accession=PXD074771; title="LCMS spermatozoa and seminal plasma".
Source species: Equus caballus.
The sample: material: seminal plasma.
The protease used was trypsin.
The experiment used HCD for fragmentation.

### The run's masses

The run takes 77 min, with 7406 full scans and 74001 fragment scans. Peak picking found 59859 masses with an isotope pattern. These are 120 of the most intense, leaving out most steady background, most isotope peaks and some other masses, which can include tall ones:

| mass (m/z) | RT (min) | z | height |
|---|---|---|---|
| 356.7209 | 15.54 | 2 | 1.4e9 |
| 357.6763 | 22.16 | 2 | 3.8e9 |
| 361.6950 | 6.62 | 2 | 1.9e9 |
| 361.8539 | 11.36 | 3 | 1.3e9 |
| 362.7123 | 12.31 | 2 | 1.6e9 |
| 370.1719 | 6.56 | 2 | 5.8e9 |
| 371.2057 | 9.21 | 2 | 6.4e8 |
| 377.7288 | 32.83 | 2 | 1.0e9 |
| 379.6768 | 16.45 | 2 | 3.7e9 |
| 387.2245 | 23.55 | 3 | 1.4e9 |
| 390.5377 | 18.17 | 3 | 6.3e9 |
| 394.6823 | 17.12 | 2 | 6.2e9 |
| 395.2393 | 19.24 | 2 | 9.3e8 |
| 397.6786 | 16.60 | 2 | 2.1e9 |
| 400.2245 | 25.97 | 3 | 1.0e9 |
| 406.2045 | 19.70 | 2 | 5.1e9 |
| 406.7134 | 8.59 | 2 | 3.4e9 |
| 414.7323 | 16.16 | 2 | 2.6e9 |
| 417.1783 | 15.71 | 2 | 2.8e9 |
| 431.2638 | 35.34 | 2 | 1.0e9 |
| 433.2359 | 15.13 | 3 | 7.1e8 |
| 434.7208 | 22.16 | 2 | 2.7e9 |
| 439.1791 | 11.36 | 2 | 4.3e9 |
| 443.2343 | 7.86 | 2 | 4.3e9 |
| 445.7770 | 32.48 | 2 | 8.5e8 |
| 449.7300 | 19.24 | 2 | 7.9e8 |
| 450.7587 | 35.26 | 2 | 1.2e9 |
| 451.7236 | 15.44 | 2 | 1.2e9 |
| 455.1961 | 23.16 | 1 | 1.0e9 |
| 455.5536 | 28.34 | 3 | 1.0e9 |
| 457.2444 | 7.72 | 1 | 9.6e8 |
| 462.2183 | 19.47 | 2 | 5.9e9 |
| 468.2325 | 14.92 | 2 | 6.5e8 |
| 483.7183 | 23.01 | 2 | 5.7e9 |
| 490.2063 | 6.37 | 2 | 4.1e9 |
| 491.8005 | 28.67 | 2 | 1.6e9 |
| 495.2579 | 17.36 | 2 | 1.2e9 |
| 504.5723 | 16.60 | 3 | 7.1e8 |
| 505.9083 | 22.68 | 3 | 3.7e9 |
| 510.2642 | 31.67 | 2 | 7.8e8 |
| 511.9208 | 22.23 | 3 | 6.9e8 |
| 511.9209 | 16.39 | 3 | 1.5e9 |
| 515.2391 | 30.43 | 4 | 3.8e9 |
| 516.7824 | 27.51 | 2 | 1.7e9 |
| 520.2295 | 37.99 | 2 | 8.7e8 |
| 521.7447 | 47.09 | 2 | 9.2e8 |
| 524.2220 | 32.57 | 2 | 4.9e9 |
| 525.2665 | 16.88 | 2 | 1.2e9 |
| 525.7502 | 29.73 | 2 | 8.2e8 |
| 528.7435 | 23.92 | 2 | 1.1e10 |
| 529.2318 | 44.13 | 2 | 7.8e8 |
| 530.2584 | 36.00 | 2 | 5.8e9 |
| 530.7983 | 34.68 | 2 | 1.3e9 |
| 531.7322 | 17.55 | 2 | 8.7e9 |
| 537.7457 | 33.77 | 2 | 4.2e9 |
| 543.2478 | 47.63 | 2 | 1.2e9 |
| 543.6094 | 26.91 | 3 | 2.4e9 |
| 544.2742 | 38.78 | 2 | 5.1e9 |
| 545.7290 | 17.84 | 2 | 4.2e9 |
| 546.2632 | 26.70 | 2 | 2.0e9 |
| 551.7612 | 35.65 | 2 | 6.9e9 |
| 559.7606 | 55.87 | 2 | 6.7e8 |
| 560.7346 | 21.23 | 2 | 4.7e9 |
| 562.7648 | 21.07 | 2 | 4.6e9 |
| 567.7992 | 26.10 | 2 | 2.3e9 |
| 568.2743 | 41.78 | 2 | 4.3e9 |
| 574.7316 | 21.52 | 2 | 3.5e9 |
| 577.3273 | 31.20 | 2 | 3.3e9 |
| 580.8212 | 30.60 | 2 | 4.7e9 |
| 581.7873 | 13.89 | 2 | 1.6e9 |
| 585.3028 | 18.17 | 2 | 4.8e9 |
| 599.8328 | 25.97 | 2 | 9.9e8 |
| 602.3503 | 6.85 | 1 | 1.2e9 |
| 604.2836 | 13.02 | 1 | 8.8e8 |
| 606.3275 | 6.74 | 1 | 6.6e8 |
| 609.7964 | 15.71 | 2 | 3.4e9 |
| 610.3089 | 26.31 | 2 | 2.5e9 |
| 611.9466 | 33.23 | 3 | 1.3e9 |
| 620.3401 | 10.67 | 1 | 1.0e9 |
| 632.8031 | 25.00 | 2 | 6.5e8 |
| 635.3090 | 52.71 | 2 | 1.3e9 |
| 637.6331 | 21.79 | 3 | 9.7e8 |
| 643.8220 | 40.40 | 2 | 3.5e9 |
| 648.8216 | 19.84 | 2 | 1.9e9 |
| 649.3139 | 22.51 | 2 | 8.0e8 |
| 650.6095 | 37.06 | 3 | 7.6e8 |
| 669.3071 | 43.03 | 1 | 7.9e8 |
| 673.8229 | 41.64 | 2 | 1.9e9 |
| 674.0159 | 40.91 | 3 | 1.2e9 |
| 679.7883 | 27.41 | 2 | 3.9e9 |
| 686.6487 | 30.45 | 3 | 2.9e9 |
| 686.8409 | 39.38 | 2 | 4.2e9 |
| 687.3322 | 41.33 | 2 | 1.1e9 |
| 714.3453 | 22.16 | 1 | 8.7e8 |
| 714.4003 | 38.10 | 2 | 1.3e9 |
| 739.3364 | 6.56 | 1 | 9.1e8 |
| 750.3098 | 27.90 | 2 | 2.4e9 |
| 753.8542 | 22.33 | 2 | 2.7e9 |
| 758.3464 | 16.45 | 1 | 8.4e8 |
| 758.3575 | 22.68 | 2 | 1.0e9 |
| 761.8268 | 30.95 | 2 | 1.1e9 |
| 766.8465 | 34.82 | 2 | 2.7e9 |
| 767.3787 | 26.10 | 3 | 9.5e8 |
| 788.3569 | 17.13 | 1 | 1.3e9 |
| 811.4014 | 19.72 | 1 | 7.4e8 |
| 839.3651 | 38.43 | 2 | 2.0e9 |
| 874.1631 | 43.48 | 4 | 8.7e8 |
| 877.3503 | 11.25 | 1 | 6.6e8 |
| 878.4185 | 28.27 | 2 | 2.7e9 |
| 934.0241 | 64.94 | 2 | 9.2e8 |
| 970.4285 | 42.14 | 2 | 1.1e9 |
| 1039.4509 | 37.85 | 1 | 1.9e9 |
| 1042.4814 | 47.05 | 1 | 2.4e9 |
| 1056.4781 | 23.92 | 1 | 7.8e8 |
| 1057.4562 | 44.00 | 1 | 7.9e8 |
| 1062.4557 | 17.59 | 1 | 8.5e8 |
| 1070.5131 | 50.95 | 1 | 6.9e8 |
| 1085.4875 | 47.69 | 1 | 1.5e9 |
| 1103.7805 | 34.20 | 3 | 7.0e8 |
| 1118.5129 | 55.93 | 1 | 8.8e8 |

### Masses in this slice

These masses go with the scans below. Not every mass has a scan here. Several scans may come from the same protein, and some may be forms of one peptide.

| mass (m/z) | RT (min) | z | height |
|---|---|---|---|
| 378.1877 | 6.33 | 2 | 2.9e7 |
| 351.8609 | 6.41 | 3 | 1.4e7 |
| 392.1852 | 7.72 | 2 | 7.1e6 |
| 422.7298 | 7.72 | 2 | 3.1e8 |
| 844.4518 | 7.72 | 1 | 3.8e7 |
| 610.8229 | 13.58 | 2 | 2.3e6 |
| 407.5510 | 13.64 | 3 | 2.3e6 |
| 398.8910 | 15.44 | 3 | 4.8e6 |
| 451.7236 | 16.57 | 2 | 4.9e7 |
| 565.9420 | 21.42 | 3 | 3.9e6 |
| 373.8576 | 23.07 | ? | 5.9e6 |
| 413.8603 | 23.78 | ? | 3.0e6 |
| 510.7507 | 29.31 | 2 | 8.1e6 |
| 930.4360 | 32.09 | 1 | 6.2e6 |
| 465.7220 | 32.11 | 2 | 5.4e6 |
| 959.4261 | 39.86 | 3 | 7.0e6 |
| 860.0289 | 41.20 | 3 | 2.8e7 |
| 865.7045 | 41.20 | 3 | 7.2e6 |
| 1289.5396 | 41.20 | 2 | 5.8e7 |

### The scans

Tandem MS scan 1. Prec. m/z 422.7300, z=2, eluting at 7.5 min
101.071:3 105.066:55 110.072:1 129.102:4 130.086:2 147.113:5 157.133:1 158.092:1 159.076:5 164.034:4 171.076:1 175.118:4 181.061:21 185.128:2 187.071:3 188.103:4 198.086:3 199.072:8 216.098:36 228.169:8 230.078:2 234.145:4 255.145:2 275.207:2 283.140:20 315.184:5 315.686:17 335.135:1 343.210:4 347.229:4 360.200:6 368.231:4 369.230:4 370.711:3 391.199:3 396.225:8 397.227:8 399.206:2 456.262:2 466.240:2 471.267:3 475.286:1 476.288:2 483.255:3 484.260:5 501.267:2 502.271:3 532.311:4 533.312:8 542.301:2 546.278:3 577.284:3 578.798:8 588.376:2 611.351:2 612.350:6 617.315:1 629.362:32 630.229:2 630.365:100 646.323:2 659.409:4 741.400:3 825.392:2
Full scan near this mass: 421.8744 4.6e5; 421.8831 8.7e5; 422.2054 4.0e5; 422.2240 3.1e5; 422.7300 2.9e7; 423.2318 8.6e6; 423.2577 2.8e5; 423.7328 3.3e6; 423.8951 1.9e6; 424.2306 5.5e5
Ion assignments: 147.113 y1; 234.145 y2; 347.229 y3; 475.286 y4; 532.311 y5; 629.362 y6; 315.184 y6(2+); 216.098 b2; 129.102 y1-18; 130.086 y1-17; 611.351 y6-18; 198.086 b2-18; 199.072 b2-17; 188.103 a2; 283.140 int. QPG; 396.225 int. PGQL; 483.255 int. PGQLS; 101.071 Q immonium
Best hit: SQPGQLSK [99%]

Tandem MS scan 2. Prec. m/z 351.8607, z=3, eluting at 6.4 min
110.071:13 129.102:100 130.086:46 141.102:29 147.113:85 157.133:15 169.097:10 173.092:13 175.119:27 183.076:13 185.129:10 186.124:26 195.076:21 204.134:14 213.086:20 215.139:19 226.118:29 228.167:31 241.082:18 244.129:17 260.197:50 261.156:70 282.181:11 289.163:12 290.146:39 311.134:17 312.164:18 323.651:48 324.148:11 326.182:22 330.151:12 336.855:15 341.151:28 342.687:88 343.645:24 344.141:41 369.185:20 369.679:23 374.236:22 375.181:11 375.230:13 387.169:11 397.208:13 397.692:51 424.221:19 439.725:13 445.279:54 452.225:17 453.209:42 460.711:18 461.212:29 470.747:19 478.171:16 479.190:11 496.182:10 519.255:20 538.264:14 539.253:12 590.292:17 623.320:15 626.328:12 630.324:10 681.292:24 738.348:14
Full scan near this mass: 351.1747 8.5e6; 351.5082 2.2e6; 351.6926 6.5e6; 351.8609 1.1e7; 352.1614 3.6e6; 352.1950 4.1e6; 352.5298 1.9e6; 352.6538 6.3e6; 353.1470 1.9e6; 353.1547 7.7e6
Ion assignments: 147.113 y1; 260.197 y2; 626.328 y6; 470.747 y8(2+); 397.692 b7(2+); 129.102 y1-18; 130.086 y1-17; 738.348 y7-17; 369.185 y7-18(2+); 369.679 y7-17(2+); 282.181 b2-17; 141.102 b2-18(2+); 110.071 H immonium
Best hit: IK(+57.02)EGGHDIK [75%]

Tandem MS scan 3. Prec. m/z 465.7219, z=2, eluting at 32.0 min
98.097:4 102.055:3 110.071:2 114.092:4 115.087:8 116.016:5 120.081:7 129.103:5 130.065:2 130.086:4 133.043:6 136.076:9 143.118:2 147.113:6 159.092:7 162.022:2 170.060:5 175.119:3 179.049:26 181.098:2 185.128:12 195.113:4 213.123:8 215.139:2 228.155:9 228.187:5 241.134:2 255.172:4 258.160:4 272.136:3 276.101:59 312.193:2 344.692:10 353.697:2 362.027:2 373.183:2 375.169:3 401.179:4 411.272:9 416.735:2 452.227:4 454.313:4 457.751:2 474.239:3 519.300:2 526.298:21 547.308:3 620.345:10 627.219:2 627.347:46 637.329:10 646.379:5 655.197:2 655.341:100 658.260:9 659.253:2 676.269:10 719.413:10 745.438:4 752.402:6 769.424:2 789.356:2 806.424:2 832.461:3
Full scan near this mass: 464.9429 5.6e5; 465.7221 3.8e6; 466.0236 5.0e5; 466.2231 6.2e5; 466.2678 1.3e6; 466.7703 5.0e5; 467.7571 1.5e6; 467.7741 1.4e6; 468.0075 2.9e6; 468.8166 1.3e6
Ion assignments: 179.049 y1; 276.101 y2; 676.269 y5; 789.356 y6; 255.172 b2; 411.272 b3; 526.298 b4; 655.341 b5; 658.260 y5-18; 637.329 b5-18; 114.092 a1; 627.347 a5; 272.136 int. RD; 401.179 int. RDE; 102.055 E immonium; 133.043 C(cam) immonium
Best hit: (+27.99)-IIRDEPC(+57.02) [85%]

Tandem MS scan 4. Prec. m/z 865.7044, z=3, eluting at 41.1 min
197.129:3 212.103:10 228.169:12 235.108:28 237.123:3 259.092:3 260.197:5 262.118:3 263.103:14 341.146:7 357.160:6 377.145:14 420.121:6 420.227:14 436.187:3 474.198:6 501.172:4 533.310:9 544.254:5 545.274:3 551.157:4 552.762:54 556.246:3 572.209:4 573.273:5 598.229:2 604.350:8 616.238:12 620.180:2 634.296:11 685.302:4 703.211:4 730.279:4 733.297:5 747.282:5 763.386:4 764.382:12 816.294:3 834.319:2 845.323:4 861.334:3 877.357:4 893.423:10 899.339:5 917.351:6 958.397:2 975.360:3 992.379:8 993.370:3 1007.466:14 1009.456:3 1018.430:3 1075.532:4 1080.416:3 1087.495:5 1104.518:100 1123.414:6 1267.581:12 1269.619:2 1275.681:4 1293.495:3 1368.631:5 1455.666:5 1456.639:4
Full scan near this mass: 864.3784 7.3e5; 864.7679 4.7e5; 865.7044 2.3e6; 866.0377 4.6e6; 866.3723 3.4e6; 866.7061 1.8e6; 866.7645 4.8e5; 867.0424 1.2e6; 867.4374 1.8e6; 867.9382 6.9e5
Ion assignments: 260.197 y2; 420.227 y3; 533.310 y4; 604.350 y5; 764.382 y6; 893.423 y7; 1007.466 y8; 1104.518 y9; 552.762 y9(2+); 1267.581 y10; 634.296 y10(2+); 1368.631 y11; 1455.666 y12; 263.103 b2; 377.145 b3; 474.198 b4; 573.273 b5; 733.297 b6; 877.357 b8; 992.379 b9; 1087.495 y9-17; 544.254 y9-17(2+); 556.246 b5-17; 975.360 b9-17; 235.108 a2; 545.274 a5; 197.129 int. PV; 212.103 int. NP; 262.118 int. FN; 341.146 int. PNE; 357.160 int. PVC(+57.02); 420.121 int. C(+57.02)GSD; 616.238 int. PVC(+57.02)GSD; 685.302 int. PNEC(+57.02)AL
Best hit: DFNPVC(+57.02)GSDM(+15.99)STYPNEC(+57.02)ALC(+57.02)LK at M+1 [90%]

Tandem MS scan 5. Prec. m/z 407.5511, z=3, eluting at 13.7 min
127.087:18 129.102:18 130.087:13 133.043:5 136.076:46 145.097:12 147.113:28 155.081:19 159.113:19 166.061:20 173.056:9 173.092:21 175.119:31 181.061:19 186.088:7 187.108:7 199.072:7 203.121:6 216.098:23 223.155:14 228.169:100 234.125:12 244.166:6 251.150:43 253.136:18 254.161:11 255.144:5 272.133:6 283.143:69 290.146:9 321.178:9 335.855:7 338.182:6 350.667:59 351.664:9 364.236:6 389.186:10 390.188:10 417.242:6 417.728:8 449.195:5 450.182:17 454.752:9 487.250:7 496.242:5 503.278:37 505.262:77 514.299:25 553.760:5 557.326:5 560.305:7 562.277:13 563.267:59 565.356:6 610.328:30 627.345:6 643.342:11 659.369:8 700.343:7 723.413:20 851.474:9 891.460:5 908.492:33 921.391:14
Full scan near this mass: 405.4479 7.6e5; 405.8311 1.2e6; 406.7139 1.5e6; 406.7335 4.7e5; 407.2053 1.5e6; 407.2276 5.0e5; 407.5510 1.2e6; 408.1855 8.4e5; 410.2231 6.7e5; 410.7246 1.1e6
Against scan 1, the neutral mass is about 376.19 Da heavier. Shared peaks include scan 1's b2. Shifted by that mass, divided by the ion's charge: that scan's y2 to 610.328 (y4 here), y3 to 723.413 (y5 here), y4 to 851.474 (y6 here), y5 to 908.492 (y7 here), y6(2+) to 503.278 (y8(2+) here).
Ion assignments: 175.119 y1; 338.182 y2; 610.328 y4; 723.413 y5; 851.474 y6; 908.492 y7; 454.752 y7(2+); 503.278 y8(2+); 335.855 y8(3+); 216.098 b2; 417.728 y6-17(2+); 891.460 y7-17; 199.072 b2-17; 514.299 int. QLSK(+57.02); 136.076 Y immonium
Best hit: SQPGQLSK(+57.02)YR [75%]

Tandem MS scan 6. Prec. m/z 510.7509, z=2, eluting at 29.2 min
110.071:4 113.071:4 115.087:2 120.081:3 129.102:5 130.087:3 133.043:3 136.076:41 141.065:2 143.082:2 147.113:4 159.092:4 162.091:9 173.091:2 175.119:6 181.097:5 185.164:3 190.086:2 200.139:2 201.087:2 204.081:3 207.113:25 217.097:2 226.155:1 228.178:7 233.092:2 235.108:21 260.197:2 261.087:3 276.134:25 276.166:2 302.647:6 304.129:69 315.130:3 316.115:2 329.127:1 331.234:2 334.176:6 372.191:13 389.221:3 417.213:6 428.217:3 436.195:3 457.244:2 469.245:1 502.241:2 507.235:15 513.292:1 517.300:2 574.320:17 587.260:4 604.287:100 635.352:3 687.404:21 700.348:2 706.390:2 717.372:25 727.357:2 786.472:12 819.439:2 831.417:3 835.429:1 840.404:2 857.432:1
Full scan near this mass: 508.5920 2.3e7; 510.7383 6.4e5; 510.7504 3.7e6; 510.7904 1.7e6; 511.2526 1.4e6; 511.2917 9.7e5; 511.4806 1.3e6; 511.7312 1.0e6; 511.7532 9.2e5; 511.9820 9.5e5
Ion assignments: 175.119 y1; 276.166 y2; 436.195 y3; 507.235 y4; 604.287 y5; 302.647 y5(2+); 717.372 y6; 831.417 y7; 190.086 b1; 304.129 b2; 417.213 b3; 587.260 y5-17; 700.348 y6-17; 162.091 a1; 276.134 a2; 389.221 a3; 502.241 precursor-17(2+); 329.127 int. PAC(+57.02); 133.043 C(cam) immonium; 136.076 Y immonium
Best hit: (+26.02)-YNLPAC(+57.02)TR [80%]

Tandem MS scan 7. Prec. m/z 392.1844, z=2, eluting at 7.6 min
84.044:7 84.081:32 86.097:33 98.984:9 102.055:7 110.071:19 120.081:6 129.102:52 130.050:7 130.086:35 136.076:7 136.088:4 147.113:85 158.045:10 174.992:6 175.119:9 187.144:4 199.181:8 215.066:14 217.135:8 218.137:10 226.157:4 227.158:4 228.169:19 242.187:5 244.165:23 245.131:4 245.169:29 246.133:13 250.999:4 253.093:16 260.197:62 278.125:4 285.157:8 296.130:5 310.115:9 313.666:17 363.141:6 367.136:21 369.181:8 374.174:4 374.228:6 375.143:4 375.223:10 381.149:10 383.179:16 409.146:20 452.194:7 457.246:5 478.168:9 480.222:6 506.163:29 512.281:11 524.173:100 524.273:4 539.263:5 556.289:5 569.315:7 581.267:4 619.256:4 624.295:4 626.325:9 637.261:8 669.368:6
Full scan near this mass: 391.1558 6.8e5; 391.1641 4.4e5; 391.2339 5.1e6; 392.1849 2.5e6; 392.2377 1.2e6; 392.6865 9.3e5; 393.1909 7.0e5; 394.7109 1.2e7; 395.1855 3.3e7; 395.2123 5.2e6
Ion assignments: 147.113 y1; 260.197 y2; 375.223 y3; 512.281 y4; 285.157 y5(2+); 626.325 y6; 313.666 y6(2+); 158.045 b1; 215.066 b2; 409.146 b4; 524.173 b5; 637.261 b6; 129.102 y1-18; 130.086 y1-17; 242.187 y2-18; 506.163 b5-18; 130.050 a1; 381.149 a4; 383.179 precursor-18(2+); 253.093 int. HD; 310.115 int. GHD; 367.136 int. GGHD; 84.044 E-18 immonium; 84.081 K-17 immonium; 86.097 L/I immonium; 102.055 E immonium; 110.071 H immonium
Best hit: (+27.99)-EGGHDIK [90%]

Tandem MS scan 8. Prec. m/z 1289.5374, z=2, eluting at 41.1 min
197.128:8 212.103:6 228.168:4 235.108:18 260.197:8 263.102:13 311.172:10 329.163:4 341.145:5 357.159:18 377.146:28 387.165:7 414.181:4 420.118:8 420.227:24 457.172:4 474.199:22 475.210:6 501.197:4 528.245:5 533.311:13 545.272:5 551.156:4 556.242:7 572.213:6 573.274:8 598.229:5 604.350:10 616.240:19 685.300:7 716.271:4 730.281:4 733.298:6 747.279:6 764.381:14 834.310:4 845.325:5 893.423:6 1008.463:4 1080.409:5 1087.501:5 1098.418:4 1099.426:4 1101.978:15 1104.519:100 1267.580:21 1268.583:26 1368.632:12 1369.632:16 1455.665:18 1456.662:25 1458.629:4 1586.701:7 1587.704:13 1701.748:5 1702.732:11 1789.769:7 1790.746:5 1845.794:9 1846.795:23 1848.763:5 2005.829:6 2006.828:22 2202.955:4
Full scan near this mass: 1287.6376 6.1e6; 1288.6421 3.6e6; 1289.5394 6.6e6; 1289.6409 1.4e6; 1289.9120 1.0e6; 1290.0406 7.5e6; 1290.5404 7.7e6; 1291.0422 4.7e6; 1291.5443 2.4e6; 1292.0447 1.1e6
Ion assignments: 260.197 y2; 420.227 y3; 533.311 y4; 604.350 y5; 764.381 y6; 893.423 y7; 1104.519 y9; 1267.580 y10; 1368.632 y11; 1455.665 y12; 1586.701 y13; 1845.794 y16; 2005.829 y17; 263.102 b2; 377.146 b3; 474.199 b4; 733.298 b6; 1087.501 y9-17; 457.172 b4-17; 556.242 b5-17; 716.271 b6-17; 235.108 a2; 197.128 int. PV; 212.103 int. NP; 311.172 int. NPV; 341.145 int. PNE; 357.159 int. PVC(+57.02); 414.181 int. PVC(+57.02)G; 420.118 int. C(+57.02)GSD; 572.213 int. PNEC(+57.02)A; 616.240 int. PVC(+57.02)GSD; 685.300 int. PNEC(+57.02)AL; 1268.583 y10 M+1; 1369.632 y11 M+1; 1456.662 y12 M+1; 1587.704 y13 M+1
Best hit: DFNPVC(+57.02)GSDMSTYPNEC(+57.02)ALC(+57.02)LK [99%]

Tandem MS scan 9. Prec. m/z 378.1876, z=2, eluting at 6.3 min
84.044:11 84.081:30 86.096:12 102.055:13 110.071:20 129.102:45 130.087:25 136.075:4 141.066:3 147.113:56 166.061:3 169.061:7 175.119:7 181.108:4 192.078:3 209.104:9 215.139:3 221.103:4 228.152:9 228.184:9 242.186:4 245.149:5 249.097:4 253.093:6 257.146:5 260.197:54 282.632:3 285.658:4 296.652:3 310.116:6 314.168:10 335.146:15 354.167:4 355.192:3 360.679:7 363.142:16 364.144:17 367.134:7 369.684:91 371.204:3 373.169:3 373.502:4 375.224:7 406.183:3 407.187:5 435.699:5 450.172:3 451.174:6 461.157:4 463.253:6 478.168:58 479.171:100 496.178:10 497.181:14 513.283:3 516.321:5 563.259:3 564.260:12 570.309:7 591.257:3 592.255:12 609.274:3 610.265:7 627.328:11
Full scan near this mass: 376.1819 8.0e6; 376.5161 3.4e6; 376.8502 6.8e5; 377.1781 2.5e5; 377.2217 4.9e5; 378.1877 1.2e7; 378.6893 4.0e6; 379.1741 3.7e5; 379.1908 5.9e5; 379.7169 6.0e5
Against scan 7, the neutral mass is about 27.99 Da lighter. Recurring here: scan 7's y1, y2 and y3. Moved by the same mass: that scan's b5 to 496.178.
Ion assignments: 147.113 y1; 260.197 y2; 375.224 y3; 496.178 b5; 129.102 y1-18; 130.087 y1-17; 242.186 y2-18; 169.061 b2-18; 363.142 b4-18; 478.168 b5-18; 591.257 b6-18; 102.055 a1; 310.116 int. GHD; 367.134 int. GGHD; 84.044 E-18 immonium; 84.081 K-17 immonium; 86.096 L/I immonium; 110.071 H immonium
Best hit: EGGHDIK [98%]

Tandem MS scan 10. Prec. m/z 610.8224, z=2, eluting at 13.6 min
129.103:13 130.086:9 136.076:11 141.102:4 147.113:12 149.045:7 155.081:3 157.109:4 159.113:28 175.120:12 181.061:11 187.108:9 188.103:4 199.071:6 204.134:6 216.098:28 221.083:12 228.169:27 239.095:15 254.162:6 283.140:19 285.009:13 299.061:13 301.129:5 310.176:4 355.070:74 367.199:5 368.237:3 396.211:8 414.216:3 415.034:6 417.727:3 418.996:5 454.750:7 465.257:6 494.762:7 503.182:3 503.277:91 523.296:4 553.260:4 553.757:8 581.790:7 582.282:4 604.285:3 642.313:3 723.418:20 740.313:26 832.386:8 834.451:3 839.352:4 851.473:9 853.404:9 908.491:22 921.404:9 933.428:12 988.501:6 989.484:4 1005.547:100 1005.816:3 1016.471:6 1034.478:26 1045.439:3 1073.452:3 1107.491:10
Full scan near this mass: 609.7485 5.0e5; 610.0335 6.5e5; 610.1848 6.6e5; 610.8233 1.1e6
Against scan 1, the neutral mass is about 376.18 Da heavier. Recurring here: that scan's b2. Moved by the same mass: scan 1's y1 to 523.296 (y3 here), y3 to 723.418 (y5 here), y4 to 851.473 (y6 here), y5 to 908.491 (y7 here), y6 to 1005.547 (y8 here).
Ion assignments: 175.120 y1; 523.296 y3; 723.418 y5; 851.473 y6; 908.491 y7; 454.750 y7(2+); 1005.547 y8; 503.277 y8(2+); 216.098 b2; 157.109 y1-18; 834.451 y6-17; 417.727 y6-17(2+); 494.762 y8-17(2+); 199.071 b2-17; 188.103 a2; 283.140 int. QPG; 136.076 Y immonium
Best hit: SQPGQLSK(+57.02)YR [75%]

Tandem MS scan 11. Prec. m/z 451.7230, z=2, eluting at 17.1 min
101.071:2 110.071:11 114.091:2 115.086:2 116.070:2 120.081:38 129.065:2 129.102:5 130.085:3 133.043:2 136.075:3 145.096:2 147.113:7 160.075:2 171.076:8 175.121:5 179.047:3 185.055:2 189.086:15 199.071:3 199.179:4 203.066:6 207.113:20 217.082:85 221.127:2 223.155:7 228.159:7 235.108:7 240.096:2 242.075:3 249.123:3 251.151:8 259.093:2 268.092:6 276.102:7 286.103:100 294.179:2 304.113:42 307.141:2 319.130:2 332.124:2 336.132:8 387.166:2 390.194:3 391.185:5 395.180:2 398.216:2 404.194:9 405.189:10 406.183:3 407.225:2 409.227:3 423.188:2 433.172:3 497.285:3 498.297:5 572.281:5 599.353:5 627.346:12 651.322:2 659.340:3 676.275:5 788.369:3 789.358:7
Relative to scan 3, this peptide measures about 28.00 Da lighter. Recurring here: scan 3's y1, y2, y5 and y6. Moved by the same mass: that scan's b4 to 498.297, b5 to 627.346.
Ion assignments: 179.047 y1; 276.102 y2; 676.275 y5; 789.358 y6; 395.180 y6(2+); 498.297 b4; 627.346 b5; 199.179 a2; 599.353 a5; 133.043 C(cam) immonium
Best hit: IIRDEPC(+57.02) [90%]

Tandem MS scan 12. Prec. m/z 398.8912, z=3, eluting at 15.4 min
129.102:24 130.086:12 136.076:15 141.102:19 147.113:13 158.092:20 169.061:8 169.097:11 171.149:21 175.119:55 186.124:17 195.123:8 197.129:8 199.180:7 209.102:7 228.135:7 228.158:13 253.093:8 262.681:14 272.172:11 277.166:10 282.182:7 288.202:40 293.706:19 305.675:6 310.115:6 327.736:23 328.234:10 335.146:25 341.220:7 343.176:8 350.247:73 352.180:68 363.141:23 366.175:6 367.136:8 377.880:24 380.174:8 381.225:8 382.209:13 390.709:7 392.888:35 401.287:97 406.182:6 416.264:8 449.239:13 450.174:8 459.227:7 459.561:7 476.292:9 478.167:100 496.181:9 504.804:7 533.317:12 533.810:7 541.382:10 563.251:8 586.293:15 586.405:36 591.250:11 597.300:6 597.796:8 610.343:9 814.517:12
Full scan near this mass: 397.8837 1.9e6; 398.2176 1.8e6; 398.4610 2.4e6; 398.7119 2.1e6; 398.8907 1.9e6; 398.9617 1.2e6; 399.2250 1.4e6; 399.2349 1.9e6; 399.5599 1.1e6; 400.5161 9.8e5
Compared with scan 9, the neutral mass is about 439.29 Da heavier. Recurring here: that scan's b5. Moved by the same mass: that scan's y1 to 586.405 (y4 here), y3 to 814.517 (y6 here).
Ion assignments: 175.119 y1; 288.202 y2; 401.287 y3; 586.405 y4; 293.706 y4(2+); 350.247 y5(2+); 814.517 y6; 476.292 y7(2+); 504.804 y8(2+); 533.317 y9(2+); 496.181 b5; 158.092 y1-17; 169.061 b2-18; 363.141 b4-18; 478.167 b5-18; 591.250 b6-18; 392.888 precursor-18(3+); 253.093 int. HD; 310.115 int. GHD; 366.175 int. HDI; 367.136 int. GGHD
Best hit: EGGHDIK(+57.02)IIR [90%]

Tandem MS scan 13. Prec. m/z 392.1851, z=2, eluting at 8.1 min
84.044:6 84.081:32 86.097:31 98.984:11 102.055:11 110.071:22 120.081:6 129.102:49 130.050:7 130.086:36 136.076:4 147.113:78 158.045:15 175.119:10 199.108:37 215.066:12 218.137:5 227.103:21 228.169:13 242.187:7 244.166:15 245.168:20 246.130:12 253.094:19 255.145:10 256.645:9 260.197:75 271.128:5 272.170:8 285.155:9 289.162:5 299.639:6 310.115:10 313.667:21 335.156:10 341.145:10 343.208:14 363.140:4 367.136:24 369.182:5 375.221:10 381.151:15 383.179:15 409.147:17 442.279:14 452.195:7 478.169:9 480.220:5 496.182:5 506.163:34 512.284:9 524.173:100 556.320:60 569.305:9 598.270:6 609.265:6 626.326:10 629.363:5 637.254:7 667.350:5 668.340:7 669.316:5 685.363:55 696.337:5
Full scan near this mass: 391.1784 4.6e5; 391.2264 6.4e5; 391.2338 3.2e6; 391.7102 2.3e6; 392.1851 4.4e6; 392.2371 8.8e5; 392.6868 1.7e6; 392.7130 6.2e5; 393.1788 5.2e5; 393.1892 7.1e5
Same precursor as scan 7. Recurring here: scan 7's b6, y1, y2, y3, y4, y5(2+), y6 and y6(2+).
Ion assignments: 147.113 y1; 260.197 y2; 375.221 y3; 512.284 y4; 256.645 y4(2+); 569.305 y5; 285.155 y5(2+); 626.326 y6; 313.667 y6(2+); 158.045 b1; 215.066 b2; 409.147 b4; 524.173 b5; 637.254 b6; 129.102 y1-18; 130.086 y1-17; 242.187 y2-18; 506.163 b5-18; 130.050 a1; 381.151 a4; 496.182 a5; 609.265 a6; 383.179 precursor-18(2+); 253.094 int. HD; 310.115 int. GHD; 367.136 int. GGHD; 84.044 E-18 immonium; 84.081 K-17 immonium; 86.097 L/I immonium; 102.055 E immonium; 110.071 H immonium
Best hit: (+27.99)-EGGHDIK [90%]

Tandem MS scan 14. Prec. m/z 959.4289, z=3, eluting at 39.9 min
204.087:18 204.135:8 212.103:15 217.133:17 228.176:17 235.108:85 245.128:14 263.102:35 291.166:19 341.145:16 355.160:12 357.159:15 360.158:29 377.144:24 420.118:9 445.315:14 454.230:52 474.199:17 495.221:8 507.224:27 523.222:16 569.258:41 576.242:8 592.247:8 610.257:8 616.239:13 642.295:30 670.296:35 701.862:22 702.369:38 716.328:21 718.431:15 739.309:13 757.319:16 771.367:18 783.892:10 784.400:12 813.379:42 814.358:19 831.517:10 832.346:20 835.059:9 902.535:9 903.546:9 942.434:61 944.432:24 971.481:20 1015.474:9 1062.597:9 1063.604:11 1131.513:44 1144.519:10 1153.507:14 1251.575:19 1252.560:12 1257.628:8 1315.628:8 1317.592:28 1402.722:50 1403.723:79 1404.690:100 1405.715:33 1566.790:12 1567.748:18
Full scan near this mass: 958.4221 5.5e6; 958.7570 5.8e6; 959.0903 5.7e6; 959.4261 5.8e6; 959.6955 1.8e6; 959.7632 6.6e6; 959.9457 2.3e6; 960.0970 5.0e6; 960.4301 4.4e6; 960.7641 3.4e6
Ion assignments: 204.135 y1; 445.315 y3; 718.431 y5; 831.517 y6; 902.535 y7; 1062.597 y8; 1402.722 y11; 701.862 y11(2+); 263.102 b2; 377.144 b3; 474.199 b4; 235.108 a2; 341.145 int. PNE; 357.159 int. PVC(+57.02); 420.118 int. C(+57.02)GSD; 616.239 int. PVC(+57.02)GSD; 903.546 y7 M+1; 1063.604 y8 M+1; 1403.723 y11 M+1
Best hit: DFNPVC(+57.02)GSDMSTYPNEC(+57.02)ALC(+57.02)LKIK(+57.02) [20%]; DFNPVC(+57.02)GSDMSTYPNEC(+57.02)ALC(+57.02)LK(+57.02)IK [15%]

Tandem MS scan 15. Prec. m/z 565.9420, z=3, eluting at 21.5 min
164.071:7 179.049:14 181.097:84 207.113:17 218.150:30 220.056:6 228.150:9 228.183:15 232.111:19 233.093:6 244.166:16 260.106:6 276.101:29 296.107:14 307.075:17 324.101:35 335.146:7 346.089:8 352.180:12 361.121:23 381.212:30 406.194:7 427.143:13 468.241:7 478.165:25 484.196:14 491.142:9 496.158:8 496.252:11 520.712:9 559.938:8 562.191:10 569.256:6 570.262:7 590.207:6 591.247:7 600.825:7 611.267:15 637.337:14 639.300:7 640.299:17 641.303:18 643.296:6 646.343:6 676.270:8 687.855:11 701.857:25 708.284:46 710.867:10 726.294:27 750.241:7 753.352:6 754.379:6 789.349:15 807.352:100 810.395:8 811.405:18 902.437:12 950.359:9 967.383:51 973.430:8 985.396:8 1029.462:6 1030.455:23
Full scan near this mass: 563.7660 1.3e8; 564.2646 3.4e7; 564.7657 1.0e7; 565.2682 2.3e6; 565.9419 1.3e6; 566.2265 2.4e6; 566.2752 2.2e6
Relative to scan 12, this peptide measures about 501.15 Da heavier. Moved by the same mass, divided by the ion's charge: that scan's y1 to 676.270 (y5 here), y2 to 789.349 (y6 here), y3 to 902.437 (y7 here), y5(2+) to 600.825 (y9(2+) here).
Ion assignments: 179.049 y1; 276.101 y2; 676.270 y5; 789.349 y6; 902.437 y7; 600.825 y9(2+); 646.343 b11(2+); 710.867 b12(2+); 478.165 b5-18; 591.247 b6-18; 637.337 b11-18(2+); 701.857 b12-18(2+); 559.938 precursor-18(3+)
Best hit: EGGHDIK(+57.02)IIRDEPC(+57.02) [75%]

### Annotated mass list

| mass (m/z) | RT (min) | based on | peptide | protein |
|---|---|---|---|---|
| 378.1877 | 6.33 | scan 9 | EGGHDIK | Serine protease inhibitor Kazal-type 1 (F7D216) |
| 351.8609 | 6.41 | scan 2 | IK(+57.02)EGGHDIK (uncertain) | Serine protease inhibitor Kazal-type 1 (F7D216), if the peptide is right |
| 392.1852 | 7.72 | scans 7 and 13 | (+27.99)-EGGHDIK | Serine protease inhibitor Kazal-type 1 (F7D216) |
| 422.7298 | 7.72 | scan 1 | SQPGQLSK | Serine protease inhibitor Kazal-type 1 (F7D216) |
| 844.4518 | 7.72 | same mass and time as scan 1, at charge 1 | SQPGQLSK | Serine protease inhibitor Kazal-type 1 (F7D216) |
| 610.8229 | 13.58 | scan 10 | SQPGQLSK(+57.02)YR (uncertain) | Serine protease inhibitor Kazal-type 1 (F7D216), if the peptide is right |
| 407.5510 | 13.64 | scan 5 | SQPGQLSK(+57.02)YR (uncertain) | Serine protease inhibitor Kazal-type 1 (F7D216), if the peptide is right |
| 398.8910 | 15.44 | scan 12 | EGGHDIK(+57.02)IIR | Serine protease inhibitor Kazal-type 1 (F7D216) |
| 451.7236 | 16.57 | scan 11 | IIRDEPC(+57.02) | Serine protease inhibitor Kazal-type 1 (F7D216) |
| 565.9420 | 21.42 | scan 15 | EGGHDIK(+57.02)IIRDEPC(+57.02) (uncertain) | Serine protease inhibitor Kazal-type 1 (F7D216), if the peptide is right |
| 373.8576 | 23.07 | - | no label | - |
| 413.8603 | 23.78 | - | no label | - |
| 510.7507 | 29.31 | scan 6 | (+26.02)-YNLPAC(+57.02)TR (uncertain) | Serine protease inhibitor Kazal-type 1 (F7D216), if the peptide is right |
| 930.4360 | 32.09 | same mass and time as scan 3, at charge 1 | (+27.99)-IIRDEPC(+57.02) | Serine protease inhibitor Kazal-type 1 (F7D216) |
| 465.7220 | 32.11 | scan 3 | (+27.99)-IIRDEPC(+57.02) | Serine protease inhibitor Kazal-type 1 (F7D216) |
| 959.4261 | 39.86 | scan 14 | DFNPVC(+57.02)GSDMSTYPNEC(+57.02)ALC(+57.02)LKIK(+57.02) (only a guess) | Serine protease inhibitor Kazal-type 1 (F7D216), if the peptide is right |
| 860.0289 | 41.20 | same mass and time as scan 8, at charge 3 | DFNPVC(+57.02)GSDMSTYPNEC(+57.02)ALC(+57.02)LK | Serine protease inhibitor Kazal-type 1 (F7D216) |
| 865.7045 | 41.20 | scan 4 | DFNPVC(+57.02)GSDM(+15.99)STYPNEC(+57.02)ALC(+57.02)LK at M+1 | Serine protease inhibitor Kazal-type 1 (F7D216) |
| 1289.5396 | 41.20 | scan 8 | DFNPVC(+57.02)GSDMSTYPNEC(+57.02)ALC(+57.02)LK | Serine protease inhibitor Kazal-type 1 (F7D216) |

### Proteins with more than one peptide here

- Scans 1, 3, 4, 7, 8, 9, 11, 12 and 13: 5 peptides of Serine protease inhibitor Kazal-type 1 (F7D216). These scans cover residues 86-93, 110-131 and 134-147 of its 147 residues. Scans 2, 5, 6, 10, 14 and 15 may belong here too.